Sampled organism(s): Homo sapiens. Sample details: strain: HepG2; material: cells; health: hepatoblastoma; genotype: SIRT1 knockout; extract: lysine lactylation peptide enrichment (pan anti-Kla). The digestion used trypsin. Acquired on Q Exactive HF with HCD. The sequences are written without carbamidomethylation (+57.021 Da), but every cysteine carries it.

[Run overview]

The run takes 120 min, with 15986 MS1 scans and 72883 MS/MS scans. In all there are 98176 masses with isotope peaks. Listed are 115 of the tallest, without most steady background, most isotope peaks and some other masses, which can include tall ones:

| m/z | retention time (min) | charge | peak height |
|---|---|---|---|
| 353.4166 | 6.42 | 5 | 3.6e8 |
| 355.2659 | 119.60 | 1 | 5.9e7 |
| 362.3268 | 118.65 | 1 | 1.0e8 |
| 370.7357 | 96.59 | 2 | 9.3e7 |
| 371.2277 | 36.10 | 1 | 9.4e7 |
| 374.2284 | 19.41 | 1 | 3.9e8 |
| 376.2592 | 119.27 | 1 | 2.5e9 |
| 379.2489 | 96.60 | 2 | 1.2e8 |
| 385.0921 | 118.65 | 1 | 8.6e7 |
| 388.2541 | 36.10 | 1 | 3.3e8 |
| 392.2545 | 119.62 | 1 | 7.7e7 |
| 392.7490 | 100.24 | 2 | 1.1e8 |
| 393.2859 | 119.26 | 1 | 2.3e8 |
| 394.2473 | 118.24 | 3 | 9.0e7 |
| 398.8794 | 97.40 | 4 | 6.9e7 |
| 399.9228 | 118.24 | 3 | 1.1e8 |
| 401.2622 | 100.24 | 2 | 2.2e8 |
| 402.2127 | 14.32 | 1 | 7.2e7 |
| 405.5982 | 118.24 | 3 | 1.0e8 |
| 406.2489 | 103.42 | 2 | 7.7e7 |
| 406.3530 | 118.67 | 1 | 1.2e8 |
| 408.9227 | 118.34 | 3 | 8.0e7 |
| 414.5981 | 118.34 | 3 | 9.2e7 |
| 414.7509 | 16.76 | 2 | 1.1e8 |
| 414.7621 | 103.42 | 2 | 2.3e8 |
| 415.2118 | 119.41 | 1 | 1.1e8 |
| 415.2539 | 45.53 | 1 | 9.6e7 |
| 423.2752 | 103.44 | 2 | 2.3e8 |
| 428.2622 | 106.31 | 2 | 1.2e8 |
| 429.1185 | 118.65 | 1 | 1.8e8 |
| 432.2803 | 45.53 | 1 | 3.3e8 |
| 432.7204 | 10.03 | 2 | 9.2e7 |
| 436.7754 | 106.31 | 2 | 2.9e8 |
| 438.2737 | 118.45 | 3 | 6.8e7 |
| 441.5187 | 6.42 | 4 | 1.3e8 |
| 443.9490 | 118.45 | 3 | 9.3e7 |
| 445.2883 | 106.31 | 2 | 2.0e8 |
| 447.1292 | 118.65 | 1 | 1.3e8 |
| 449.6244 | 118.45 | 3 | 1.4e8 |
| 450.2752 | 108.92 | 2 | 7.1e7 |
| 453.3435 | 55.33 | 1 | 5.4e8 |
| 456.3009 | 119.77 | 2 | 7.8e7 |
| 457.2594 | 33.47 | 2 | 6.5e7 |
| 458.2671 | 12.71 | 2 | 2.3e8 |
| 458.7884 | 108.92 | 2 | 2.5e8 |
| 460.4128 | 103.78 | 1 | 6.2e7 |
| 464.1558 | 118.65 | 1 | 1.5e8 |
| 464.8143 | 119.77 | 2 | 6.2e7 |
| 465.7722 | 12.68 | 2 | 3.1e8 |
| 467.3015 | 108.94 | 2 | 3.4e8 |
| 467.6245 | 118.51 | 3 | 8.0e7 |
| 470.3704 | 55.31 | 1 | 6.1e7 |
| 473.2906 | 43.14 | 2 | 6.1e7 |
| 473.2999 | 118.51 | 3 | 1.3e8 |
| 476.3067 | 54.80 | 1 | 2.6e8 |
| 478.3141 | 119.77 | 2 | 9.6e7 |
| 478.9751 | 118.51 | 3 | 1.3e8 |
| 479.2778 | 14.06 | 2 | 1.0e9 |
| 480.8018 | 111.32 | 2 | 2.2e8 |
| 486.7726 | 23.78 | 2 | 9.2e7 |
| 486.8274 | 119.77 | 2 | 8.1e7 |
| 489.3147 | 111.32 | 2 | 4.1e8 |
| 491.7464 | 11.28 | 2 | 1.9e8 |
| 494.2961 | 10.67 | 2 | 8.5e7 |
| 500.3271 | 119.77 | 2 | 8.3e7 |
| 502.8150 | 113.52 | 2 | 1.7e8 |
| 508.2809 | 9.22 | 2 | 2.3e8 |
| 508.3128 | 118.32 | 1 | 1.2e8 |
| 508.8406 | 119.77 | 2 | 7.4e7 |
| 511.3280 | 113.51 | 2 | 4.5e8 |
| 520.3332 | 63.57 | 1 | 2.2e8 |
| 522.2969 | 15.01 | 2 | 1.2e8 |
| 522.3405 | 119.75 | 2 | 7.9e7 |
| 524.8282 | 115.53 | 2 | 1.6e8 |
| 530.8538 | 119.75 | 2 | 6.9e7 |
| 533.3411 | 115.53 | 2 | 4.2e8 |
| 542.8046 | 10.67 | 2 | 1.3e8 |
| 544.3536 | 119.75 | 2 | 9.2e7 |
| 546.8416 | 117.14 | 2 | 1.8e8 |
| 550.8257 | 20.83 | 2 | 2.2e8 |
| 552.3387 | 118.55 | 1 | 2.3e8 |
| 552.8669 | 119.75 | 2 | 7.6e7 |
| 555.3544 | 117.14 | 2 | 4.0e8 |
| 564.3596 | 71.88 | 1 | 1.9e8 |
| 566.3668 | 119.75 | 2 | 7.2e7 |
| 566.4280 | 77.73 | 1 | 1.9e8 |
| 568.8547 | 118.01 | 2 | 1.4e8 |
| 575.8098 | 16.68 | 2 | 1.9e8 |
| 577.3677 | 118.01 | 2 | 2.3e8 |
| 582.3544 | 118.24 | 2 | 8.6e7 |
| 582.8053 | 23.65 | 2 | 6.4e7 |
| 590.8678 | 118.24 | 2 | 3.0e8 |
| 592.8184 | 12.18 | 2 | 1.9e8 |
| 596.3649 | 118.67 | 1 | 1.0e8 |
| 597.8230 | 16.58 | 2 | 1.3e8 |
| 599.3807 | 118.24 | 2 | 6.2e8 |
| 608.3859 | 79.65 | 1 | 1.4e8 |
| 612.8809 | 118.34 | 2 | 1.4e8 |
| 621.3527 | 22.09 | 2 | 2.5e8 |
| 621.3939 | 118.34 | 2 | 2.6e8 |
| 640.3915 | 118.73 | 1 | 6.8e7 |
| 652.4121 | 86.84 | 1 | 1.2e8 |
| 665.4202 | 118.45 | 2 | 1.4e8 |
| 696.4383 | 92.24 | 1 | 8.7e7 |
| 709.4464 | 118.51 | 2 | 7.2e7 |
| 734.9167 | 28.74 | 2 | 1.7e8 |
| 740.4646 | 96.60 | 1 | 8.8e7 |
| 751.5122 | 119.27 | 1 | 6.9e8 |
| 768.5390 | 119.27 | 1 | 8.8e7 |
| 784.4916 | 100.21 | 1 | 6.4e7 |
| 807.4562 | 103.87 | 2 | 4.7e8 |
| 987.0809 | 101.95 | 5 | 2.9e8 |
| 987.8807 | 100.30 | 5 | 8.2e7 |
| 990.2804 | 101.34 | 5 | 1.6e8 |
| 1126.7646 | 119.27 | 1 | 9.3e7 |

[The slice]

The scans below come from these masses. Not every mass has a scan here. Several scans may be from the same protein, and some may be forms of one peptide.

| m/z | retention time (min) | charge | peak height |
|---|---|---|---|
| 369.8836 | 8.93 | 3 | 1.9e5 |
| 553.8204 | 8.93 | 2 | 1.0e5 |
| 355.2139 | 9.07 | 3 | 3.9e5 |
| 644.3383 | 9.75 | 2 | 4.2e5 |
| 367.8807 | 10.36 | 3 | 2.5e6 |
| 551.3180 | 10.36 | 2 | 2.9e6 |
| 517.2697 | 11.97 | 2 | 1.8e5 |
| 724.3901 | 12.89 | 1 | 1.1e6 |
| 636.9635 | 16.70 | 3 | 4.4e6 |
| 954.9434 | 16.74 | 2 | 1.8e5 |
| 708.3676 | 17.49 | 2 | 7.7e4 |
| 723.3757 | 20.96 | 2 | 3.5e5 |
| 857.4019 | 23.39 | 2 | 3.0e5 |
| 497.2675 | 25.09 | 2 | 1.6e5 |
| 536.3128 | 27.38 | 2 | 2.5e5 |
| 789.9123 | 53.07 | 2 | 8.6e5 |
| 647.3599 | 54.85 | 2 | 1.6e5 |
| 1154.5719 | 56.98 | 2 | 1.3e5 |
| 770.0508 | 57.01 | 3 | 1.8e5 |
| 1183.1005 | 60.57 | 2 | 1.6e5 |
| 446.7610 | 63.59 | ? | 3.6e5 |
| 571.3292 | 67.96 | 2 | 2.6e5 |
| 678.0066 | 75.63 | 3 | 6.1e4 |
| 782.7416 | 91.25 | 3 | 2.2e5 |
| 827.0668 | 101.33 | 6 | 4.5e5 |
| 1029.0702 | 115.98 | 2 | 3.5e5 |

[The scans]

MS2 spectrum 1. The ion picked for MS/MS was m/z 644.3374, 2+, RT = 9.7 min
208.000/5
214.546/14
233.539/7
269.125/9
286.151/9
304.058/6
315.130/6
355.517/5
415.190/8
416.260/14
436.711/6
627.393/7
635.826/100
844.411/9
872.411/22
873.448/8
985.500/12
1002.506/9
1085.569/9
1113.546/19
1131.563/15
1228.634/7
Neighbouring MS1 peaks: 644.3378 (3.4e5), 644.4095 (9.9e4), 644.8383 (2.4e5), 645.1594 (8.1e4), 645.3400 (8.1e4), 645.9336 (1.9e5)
Fragment assignments: 416.260 -> y3, 1002.506 -> y7, 1131.563 -> y8, 286.151 -> b2, 415.190 -> b3, 872.411 -> b6, 436.711 -> b6^2+, 985.500 -> b7, 1113.546 -> b8, 269.125 -> b2-NH3, 844.411 -> a6, 635.826 -> precursor-NH3^2+
Peptide call: REEQK(lac)ELQR - more likely than not, 70%
Protein: Nitric oxide synthase-interacting protein (NOSIP, Q9Y314), if the peptide is right

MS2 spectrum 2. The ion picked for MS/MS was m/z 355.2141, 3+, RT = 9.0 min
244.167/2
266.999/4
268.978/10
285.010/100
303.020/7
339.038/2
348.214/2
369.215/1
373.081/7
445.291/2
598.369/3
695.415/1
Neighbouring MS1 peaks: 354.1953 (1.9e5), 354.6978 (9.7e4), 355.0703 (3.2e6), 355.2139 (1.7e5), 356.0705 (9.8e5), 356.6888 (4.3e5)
Fragment assignments: 244.167 -> y2, 598.369 -> y5, 695.415 -> y6, 348.214 -> y6^2+, 369.215 -> b3
Peptide call: K(lac)APPPTRPK - about even, 40%
Protein: Ras-associated and pleckstrin homology domains-containing protein 1 (RAPH1, Q70E73), if the peptide is right

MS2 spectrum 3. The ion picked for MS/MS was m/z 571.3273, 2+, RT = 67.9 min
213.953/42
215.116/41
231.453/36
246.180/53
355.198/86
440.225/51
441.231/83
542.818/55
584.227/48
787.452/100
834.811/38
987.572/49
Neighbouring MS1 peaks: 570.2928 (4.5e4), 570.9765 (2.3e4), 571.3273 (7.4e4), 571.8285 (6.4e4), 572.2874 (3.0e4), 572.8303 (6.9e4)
Fragment assignments: 246.180 -> y2, 787.452 -> y7, 987.572 -> y8, 542.818 -> y9^2+, 355.198 -> b3, 440.225 -> b8-NH3^2+
Peptide call: GPK(lac)GLEELVK - about even, 40%
Protein: Filamin-B (FLNB, O75369), if the peptide is right

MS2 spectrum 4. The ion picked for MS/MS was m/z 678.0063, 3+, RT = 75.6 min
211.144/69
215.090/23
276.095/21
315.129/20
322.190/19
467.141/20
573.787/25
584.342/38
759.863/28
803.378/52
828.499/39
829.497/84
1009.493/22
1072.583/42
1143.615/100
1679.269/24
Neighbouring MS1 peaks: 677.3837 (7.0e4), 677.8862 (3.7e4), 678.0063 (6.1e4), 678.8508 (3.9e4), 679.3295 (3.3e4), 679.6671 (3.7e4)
Fragment assignments: 322.190 -> y2, 1009.493 -> y8, 573.787 -> y9^2+, 759.863 -> y13^2+, 803.378 -> y14^2+
Peptide call: EALLSSAVDHGSDEVK(lac)FR - less likely, 35%
Protein: T-complex protein 1 subunit beta (CCT2, P78371), if the peptide is right

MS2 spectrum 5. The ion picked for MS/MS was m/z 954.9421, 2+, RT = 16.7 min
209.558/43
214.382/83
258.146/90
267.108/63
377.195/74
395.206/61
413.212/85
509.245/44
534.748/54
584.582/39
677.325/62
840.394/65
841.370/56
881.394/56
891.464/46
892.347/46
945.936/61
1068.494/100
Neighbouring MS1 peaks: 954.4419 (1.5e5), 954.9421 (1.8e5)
Fragment assignments: 413.212 -> y3, 677.325 -> y5, 840.394 -> y6, 395.206 -> b3, 509.245 -> b4, 841.370 -> b7, 1068.494 -> b10, 534.748 -> b10^2+, 881.394 -> b15^2+, 258.146 -> y2-H2O, 377.195 -> b3-H2O, 945.936 -> precursor-NH3^2+, 267.108 -> int. HE
Peptide call: HGK(lac)NCTAGAVYTYHEK isolated at M+1 - about even, 40%
Protein: Nitric oxide synthase-interacting protein (NOSIP, Q9Y314), if the peptide is right

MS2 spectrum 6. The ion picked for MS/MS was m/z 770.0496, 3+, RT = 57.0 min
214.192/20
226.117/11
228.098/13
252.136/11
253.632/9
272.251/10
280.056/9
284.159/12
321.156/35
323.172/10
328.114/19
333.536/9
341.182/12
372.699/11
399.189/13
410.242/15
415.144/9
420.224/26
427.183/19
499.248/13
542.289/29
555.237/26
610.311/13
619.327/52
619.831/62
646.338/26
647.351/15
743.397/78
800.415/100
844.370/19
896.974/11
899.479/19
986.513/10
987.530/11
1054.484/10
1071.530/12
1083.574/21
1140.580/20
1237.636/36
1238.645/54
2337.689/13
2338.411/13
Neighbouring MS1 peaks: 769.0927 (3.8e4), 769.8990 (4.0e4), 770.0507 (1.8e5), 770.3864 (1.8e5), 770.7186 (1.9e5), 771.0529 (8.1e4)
Fragment assignments: 646.338 -> y5, 743.397 -> y6, 800.415 -> y7, 899.479 -> y8, 986.513 -> y9, 1083.574 -> y10, 542.289 -> y10^2+, 1140.580 -> y11, 1237.636 -> y12, 619.327 -> y12^2+, 844.370 -> b9, 610.311 -> y12-H2O^2+, 499.248 -> b6-H2O, 1054.484 -> b11-NH3, 226.117 -> int. QP, 252.136 -> int. PGP, 284.159 -> int. PSV, 328.114 -> int. PDD, 341.182 -> int. GPSV, 415.144 -> int. SPDD, 427.183 -> int. PDDV, 619.831 -> y12^2+ 13C, 1238.645 -> y12 13C
Peptide call: ALSGTSPDDVQPGPSVGPPSK(lac)DK - less likely, 35%
Protein: Nitric oxide synthase-interacting protein (NOSIP, Q9Y314), if the peptide is right

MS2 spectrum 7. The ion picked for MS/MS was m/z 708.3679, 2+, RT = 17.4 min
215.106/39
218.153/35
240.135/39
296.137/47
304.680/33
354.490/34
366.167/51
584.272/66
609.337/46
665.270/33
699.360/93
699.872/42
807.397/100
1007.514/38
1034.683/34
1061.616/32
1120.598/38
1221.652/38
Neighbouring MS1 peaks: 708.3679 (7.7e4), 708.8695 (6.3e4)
Fragment assignments: 807.397 -> y8, 1007.514 -> y9, 1120.598 -> y10, 1221.652 -> y11, 296.137 -> b3, 609.337 -> b5, 699.360 -> precursor-H2O^2+
Peptide call: HGTLK(lac)GLSSSSNR - about even, 40%
Protein: Ras-associated and pleckstrin homology domains-containing protein 1 (RAPH1, Q70E73), if the peptide is right

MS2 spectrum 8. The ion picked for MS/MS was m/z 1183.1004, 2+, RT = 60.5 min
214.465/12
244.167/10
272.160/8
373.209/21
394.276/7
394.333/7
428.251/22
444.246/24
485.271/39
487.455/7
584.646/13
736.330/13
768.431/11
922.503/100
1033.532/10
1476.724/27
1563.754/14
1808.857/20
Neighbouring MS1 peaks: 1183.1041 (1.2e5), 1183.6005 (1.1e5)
Fragment assignments: 428.251 -> y4, 485.271 -> y5, 768.431 -> y8, 922.503 -> y10, 1476.724 -> y15, 1563.754 -> y16, 1808.857 -> y19, 373.209 -> b3, 444.246 -> b4, 1033.532 -> y11-NH3, 244.167 -> int. AK(lac)-CO, 272.160 -> int. AK(lac)
Peptide call: TAK(lac)ALSGTSPDDVQPGPSVGPPSK - about even, 40%
Protein: Nitric oxide synthase-interacting protein (NOSIP, Q9Y314), if the peptide is right

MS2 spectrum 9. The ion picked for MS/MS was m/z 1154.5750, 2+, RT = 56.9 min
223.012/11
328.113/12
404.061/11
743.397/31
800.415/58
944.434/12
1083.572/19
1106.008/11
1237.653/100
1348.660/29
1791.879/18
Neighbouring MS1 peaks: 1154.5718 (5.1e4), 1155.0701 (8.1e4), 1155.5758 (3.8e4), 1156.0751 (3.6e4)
Fragment assignments: 743.397 -> y6, 800.415 -> y7, 1083.572 -> y10, 1237.653 -> y12, 1791.879 -> y17, 328.113 -> int. PDD
Peptide call: ALSGTSPDDVQPGPSVGPPSK(lac)DK - less likely, 35%
Protein: Nitric oxide synthase-interacting protein (NOSIP, Q9Y314), if the peptide is right

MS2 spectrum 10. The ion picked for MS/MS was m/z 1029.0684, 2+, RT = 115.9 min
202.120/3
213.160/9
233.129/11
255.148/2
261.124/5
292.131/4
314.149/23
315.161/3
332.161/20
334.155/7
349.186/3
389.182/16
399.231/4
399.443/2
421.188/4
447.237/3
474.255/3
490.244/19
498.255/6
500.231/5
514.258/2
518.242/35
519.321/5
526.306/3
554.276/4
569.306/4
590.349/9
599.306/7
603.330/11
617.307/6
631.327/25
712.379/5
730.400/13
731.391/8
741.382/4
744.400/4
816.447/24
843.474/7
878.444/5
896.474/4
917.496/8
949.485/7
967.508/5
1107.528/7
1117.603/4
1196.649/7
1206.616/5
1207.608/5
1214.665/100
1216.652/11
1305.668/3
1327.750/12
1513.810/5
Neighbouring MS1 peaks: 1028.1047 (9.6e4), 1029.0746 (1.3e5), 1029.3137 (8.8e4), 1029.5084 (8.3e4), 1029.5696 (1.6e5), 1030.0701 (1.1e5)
Fragment assignments: 519.321 -> y4, 590.349 -> y5, 816.447 -> y7, 917.496 -> y8, 1117.603 -> y10, 1214.665 -> y11, 1327.750 -> y12, 1513.810 -> y13, 213.160 -> b2, 730.400 -> b6, 843.474 -> b7, 1196.649 -> y11-H2O, 526.306 -> b5-H2O, 712.379 -> b6-H2O, 896.474 -> b16-H2O^2+, 314.149 -> int. PSF-H2O, 332.161 -> int. PSF, 334.155 -> int. FW, 421.188 -> int. SFW, 447.237 -> int. FWI, 498.255 -> int. PEAK(lac), 518.242 -> int. PSFW, 631.327 -> int. PSFWI
Peptide call: VLPSFWIPSLTPEAK(lac)ATK - more likely than not, 70%
Protein: Nitric oxide synthase-interacting protein (NOSIP, Q9Y314), if the peptide is right

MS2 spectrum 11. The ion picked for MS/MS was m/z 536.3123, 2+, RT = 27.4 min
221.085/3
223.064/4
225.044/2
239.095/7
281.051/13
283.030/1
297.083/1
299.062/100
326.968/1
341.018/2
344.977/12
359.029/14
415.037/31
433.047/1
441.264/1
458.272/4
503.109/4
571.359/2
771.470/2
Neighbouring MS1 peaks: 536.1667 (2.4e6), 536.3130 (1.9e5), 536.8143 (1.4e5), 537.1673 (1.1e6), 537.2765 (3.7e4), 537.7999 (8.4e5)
Fragment assignments: 458.272 -> y4, 571.359 -> y5, 771.470 -> y6, 441.264 -> y7-H2O^2+
Peptide call: ATQK(lac)LPVSR - about even, 40%
Protein: Ras-associated and pleckstrin homology domains-containing protein 1 (RAPH1, Q70E73), if the peptide is right

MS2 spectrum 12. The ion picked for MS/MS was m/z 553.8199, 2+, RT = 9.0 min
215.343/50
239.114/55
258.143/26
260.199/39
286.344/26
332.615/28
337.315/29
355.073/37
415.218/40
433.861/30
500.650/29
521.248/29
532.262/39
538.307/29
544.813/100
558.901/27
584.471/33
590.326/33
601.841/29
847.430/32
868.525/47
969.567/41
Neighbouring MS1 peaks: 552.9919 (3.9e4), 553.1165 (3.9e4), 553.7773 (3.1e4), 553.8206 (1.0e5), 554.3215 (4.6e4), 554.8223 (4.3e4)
Fragment assignments: nothing assigned
Peptide call: unknown

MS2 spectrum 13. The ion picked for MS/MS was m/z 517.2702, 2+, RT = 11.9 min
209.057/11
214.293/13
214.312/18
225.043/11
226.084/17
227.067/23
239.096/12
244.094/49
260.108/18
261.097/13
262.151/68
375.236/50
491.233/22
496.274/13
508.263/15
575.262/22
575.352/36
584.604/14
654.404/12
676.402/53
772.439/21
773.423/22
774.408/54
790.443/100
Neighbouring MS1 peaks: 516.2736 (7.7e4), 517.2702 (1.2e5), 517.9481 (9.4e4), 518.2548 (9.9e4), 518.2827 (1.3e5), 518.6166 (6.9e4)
Fragment assignments: 262.151 -> y2, 375.236 -> y3, 575.352 -> y4, 676.402 -> y5, 790.443 -> y6, 244.094 -> b2, 772.439 -> y6-H2O, 773.423 -> y6-NH3, 226.084 -> b2-H2O, 227.067 -> b2-NH3, 508.263 -> precursor-H2O^2+
Peptide call: DQNTK(lac)LSR - highly likely, 90%
Protein: Ras-associated and pleckstrin homology domains-containing protein 1 (RAPH1, Q70E73)

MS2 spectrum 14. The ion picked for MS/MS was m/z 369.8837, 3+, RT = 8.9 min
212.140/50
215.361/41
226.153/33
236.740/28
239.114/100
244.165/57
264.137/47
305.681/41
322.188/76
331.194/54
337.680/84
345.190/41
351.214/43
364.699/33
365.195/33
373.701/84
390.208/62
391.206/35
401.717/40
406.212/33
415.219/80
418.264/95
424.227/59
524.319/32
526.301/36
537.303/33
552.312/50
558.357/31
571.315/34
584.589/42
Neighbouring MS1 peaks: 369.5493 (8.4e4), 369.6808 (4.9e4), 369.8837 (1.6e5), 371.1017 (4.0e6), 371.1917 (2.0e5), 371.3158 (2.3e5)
Fragment assignments: 418.264 -> y4, 239.114 -> b2, 552.312 -> b4, 345.190 -> b5^2+, 373.701 -> b6^2+, 424.227 -> b7^2+, 364.699 -> b6-H2O^2+, 415.219 -> b7-H2O^2+, 524.319 -> a4
Peptide call: HTLK(lac)HGTLK isolated at M+1 - highly likely, 90%
Protein: Ras-associated and pleckstrin homology domains-containing protein 1 (RAPH1, Q70E73)

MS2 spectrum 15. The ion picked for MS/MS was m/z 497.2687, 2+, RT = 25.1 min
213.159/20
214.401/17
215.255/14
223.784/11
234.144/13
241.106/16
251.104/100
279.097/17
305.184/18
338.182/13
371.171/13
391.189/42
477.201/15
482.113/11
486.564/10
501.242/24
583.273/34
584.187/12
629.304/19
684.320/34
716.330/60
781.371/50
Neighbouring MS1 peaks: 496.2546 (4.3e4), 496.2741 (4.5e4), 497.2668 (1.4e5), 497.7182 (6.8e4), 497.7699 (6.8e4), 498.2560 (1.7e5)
Fragment assignments: 234.144 -> y2, 305.184 -> y3, 583.273 -> y5, 684.320 -> y6, 781.371 -> y7, 391.189 -> y7^2+, 213.159 -> b2, 477.201 -> int. PTYD
Peptide call: VLPTYDASK - almost certain, 99%
Protein: Filamin-B (FLNB, O75369)

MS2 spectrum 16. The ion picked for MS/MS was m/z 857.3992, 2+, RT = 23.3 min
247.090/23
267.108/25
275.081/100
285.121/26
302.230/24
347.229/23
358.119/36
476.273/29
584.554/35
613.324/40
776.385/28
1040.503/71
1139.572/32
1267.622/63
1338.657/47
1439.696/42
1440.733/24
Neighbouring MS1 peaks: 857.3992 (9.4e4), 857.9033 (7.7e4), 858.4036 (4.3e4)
Fragment assignments: 347.229 -> y2, 476.273 -> y3, 613.324 -> y4, 776.385 -> y5, 1040.503 -> y7, 1139.572 -> y8, 1267.622 -> y10, 1338.657 -> y11, 1439.696 -> y12, 275.081 -> b2, 358.119 -> b3-H2O, 247.090 -> a2, 267.108 -> int. HE
Peptide call: NCTAGAVYTYHEK(lac)K - more likely than not, 75%
Protein: Nitric oxide synthase-interacting protein (NOSIP, Q9Y314), if the peptide is right

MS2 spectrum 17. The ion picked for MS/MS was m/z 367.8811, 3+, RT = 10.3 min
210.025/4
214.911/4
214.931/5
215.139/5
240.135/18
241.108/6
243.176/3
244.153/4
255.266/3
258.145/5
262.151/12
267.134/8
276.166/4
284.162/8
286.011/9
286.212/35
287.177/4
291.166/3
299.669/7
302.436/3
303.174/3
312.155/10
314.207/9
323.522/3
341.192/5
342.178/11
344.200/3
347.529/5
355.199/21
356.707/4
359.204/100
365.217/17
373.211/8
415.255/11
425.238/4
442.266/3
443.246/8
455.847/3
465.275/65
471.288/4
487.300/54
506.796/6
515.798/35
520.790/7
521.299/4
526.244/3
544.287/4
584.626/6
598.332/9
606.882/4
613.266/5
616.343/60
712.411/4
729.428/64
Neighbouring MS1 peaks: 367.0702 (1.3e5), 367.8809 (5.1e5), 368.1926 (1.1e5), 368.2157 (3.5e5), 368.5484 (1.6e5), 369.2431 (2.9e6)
Fragment assignments: 262.151 -> y2, 359.204 -> y3, 487.300 -> y4, 244.153 -> y4^2+, 616.343 -> y5, 729.428 -> y6, 365.217 -> y6^2+, 465.275 -> y7^2+, 515.798 -> y8^2+, 344.200 -> y8^3+, 373.211 -> b3, 341.192 -> y3-H2O, 342.178 -> y3-NH3, 598.332 -> y5-H2O, 299.669 -> y5-H2O^2+, 356.707 -> y6-NH3^2+, 506.796 -> y8-H2O^2+, 355.199 -> b3-H2O, 240.135 -> int. EK-H2O, 258.145 -> int. EK, 286.212 -> int. K(lac)L-CO, 314.207 -> int. K(lac)L, 415.255 -> int. TK(lac)L
Peptide call: ATK(lac)LEKPSR - more likely than not, 75%
Protein: Nitric oxide synthase-interacting protein (NOSIP, Q9Y314), if the peptide is right

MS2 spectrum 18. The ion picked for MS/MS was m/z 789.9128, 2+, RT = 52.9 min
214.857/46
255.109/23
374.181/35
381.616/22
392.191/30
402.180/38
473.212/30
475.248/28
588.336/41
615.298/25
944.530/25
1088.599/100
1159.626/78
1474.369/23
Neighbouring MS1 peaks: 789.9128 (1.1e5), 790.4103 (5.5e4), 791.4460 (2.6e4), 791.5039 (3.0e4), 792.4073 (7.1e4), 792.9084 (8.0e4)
Fragment assignments: 475.248 -> y4, 588.336 -> y5, 944.530 -> y8, 1088.599 -> y10, 1159.626 -> y11, 255.109 -> b4-H2O, 402.180 -> b5-H2O, 473.212 -> b6-H2O
Peptide call: GGTGFAGSGVK(lac)LQAEK - about even, 40%
Protein: Nitric oxide synthase-interacting protein (NOSIP, Q9Y314), if the peptide is right

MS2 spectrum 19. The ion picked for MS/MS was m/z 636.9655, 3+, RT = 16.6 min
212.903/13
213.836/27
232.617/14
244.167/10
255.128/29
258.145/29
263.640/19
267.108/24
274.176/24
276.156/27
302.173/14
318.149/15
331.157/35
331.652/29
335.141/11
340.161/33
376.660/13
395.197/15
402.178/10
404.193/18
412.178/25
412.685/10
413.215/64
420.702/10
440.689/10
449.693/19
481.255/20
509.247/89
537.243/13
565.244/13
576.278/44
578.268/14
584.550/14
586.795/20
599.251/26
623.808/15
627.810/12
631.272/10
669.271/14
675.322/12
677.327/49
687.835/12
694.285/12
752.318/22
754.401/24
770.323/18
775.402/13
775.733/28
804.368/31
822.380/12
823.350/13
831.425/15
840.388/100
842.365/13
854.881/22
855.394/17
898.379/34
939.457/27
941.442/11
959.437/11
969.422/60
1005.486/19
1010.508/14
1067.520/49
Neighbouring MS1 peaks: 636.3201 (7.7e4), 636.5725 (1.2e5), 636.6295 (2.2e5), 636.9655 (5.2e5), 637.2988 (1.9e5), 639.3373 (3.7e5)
Fragment assignments: 276.156 -> y2, 413.215 -> y3, 576.278 -> y4, 677.327 -> y5, 840.388 -> y6, 420.702 -> y6^2+, 939.457 -> y7, 1010.508 -> y8, 1067.520 -> y9, 395.197 -> b3, 509.247 -> b4, 255.128 -> b4^2+, 669.271 -> b5, 335.141 -> b5^2+, 770.323 -> b6, 898.379 -> b8, 449.693 -> b8^2+, 969.422 -> b9, 258.145 -> y2-H2O, 822.380 -> y6-H2O, 752.318 -> b6-H2O, 376.660 -> b6-H2O^2+, 823.350 -> b7-H2O, 412.178 -> b7-H2O^2+, 440.689 -> b8-H2O^2+, 481.255 -> a4, 267.108 -> int. HE, 402.178 -> int. TYH, 565.244 -> int. YTYH
Peptide call: HGK(lac)NCTAGAVYTYHEK isolated at M+1 - highly likely, 90%
Protein: Nitric oxide synthase-interacting protein (NOSIP, Q9Y314)

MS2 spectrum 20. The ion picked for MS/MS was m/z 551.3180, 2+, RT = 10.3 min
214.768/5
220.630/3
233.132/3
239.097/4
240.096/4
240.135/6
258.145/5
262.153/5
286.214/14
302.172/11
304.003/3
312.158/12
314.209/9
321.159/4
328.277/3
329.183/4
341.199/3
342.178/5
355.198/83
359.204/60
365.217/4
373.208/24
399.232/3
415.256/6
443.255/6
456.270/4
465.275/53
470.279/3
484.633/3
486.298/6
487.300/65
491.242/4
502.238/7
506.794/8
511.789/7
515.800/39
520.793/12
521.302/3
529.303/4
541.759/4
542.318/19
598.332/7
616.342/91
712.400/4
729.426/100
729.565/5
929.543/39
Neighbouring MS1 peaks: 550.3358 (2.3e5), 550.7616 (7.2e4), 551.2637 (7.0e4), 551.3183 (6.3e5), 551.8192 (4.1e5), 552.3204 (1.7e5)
Fragment assignments: 262.153 -> y2, 359.204 -> y3, 487.300 -> y4, 616.342 -> y5, 729.426 -> y6, 365.217 -> y6^2+, 929.543 -> y7, 465.275 -> y7^2+, 515.800 -> y8^2+, 373.208 -> b3, 486.298 -> b4, 342.178 -> y3-NH3, 598.332 -> y5-H2O, 712.400 -> y6-NH3, 456.270 -> y7-H2O^2+, 506.794 -> y8-H2O^2+, 355.198 -> b3-H2O, 542.318 -> precursor-H2O^2+, 240.135 -> int. EK-H2O, 258.145 -> int. EK, 286.214 -> int. K(lac)L-CO, 302.172 -> int. TK(lac), 314.209 -> int. K(lac)L, 415.256 -> int. TK(lac)L
Peptide call: ATK(lac)LEKPSR - more likely than not, 75%
Protein: Nitric oxide synthase-interacting protein (NOSIP, Q9Y314), if the peptide is right

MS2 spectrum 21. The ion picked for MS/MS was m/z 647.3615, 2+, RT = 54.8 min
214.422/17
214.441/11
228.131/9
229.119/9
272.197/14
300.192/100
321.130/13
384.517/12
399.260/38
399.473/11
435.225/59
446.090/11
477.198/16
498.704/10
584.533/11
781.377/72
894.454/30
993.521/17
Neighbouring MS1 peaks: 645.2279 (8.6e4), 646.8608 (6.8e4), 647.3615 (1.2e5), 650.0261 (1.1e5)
Fragment assignments: 781.377 -> y7, 894.454 -> y8, 993.521 -> y9, 300.192 -> b2, 399.260 -> b3, 272.197 -> a2, 477.198 -> int. PTYD
Peptide call: VK(lac)VLPTYDASK isolated at M+1 - about even, 40%
Protein: Filamin-B (FLNB, O75369), if the peptide is right

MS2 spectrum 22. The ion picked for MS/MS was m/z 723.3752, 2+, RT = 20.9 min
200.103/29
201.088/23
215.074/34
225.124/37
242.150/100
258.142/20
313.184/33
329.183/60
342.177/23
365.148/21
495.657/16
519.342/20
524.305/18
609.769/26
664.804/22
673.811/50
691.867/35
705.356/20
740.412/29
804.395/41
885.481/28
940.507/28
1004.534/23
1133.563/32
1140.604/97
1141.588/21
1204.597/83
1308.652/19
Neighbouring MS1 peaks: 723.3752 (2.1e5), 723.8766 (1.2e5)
Fragment assignments: 365.148 -> y3, 804.395 -> y7, 1004.534 -> y8, 1133.563 -> y9, 1204.597 -> y10, 242.150 -> b2, 313.184 -> b3, 885.481 -> b7, 200.103 -> y2-H2O, 201.088 -> y2-NH3, 1140.604 -> y10-CH4SO, 225.124 -> b2-NH3
Peptide call: LQAEK(lac)SRPVM(ox)QA - more likely than not, 75%
Protein: Nitric oxide synthase-interacting protein (NOSIP, Q9Y314), if the peptide is right

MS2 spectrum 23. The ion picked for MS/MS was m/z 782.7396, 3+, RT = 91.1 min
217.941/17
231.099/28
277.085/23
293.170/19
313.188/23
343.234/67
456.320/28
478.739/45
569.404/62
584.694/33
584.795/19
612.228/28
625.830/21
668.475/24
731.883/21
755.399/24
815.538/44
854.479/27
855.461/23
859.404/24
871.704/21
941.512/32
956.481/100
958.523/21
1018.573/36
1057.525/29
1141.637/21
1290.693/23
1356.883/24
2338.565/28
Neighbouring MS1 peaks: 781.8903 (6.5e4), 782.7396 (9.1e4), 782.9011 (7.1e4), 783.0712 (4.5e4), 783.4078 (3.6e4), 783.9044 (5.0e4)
Fragment assignments: 859.404 -> y9, 956.481 -> y10, 478.739 -> y10^2+, 1057.525 -> y11, 755.399 -> b7, 854.479 -> b8, 941.512 -> b9, 1141.637 -> b10, 313.188 -> y3-H2O
Peptide call: RPSVDSLVSK(lac)FTPPAESGSPSK isolated at M+1 - about even, 40%
Protein: Ras-associated and pleckstrin homology domains-containing protein 1 (RAPH1, Q70E73), if the peptide is right

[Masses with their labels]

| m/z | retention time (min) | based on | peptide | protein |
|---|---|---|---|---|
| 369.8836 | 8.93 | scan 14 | HTLK(lac)HGTLK isolated at M+1 | RAPH1 |
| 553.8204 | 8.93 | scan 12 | unlabelled | - |
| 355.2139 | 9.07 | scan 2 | K(lac)APPPTRPK (only a guess) | RAPH1, if the peptide is right |
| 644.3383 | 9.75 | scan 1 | REEQK(lac)ELQR (uncertain) | NOSIP, if the peptide is right |
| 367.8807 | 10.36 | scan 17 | ATK(lac)LEKPSR (uncertain) | NOSIP, if the peptide is right |
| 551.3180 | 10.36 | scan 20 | ATK(lac)LEKPSR (uncertain) | NOSIP, if the peptide is right |
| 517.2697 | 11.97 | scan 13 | DQNTK(lac)LSR | RAPH1 |
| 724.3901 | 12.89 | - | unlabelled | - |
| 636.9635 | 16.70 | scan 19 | HGK(lac)NCTAGAVYTYHEK isolated at M+1 | NOSIP |
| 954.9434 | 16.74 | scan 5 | HGK(lac)NCTAGAVYTYHEK isolated at M+1 (only a guess) | NOSIP, if the peptide is right |
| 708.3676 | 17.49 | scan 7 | HGTLK(lac)GLSSSSNR (only a guess) | RAPH1, if the peptide is right |
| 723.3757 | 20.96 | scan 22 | LQAEK(lac)SRPVM(ox)QA (uncertain) | NOSIP, if the peptide is right |
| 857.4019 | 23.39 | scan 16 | NCTAGAVYTYHEK(lac)K (uncertain) | NOSIP, if the peptide is right |
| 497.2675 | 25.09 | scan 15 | VLPTYDASK | FLNB |
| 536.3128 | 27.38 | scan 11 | ATQK(lac)LPVSR (only a guess) | RAPH1, if the peptide is right |
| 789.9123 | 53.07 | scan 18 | GGTGFAGSGVK(lac)LQAEK (only a guess) | NOSIP, if the peptide is right |
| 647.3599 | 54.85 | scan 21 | VK(lac)VLPTYDASK isolated at M+1 (only a guess) | FLNB, if the peptide is right |
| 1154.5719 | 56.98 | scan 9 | ALSGTSPDDVQPGPSVGPPSK(lac)DK (only a guess) | NOSIP, if the peptide is right |
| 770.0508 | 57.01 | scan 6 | ALSGTSPDDVQPGPSVGPPSK(lac)DK (only a guess) | NOSIP, if the peptide is right |
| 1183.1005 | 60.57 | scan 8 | TAK(lac)ALSGTSPDDVQPGPSVGPPSK (only a guess) | NOSIP, if the peptide is right |
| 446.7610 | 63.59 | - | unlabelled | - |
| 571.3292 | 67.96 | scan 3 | GPK(lac)GLEELVK (only a guess) | FLNB, if the peptide is right |
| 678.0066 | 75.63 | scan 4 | EALLSSAVDHGSDEVK(lac)FR (only a guess) | CCT2, if the peptide is right |
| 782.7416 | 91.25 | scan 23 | RPSVDSLVSK(lac)FTPPAESGSPSK isolated at M+1 (only a guess) | RAPH1, if the peptide is right |
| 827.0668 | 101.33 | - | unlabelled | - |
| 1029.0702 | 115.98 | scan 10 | VLPSFWIPSLTPEAK(lac)ATK (uncertain) | NOSIP, if the peptide is right |

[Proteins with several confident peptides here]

- Scans 13 and 14: 2 peptides of Ras-associated and pleckstrin homology domains-containing protein 1 (RAPH1, Q70E73). These scans cover residues 126-134 and 1241-1248 of its 1250 residues. Scans 2, 7, 11 and 23 may belong here too.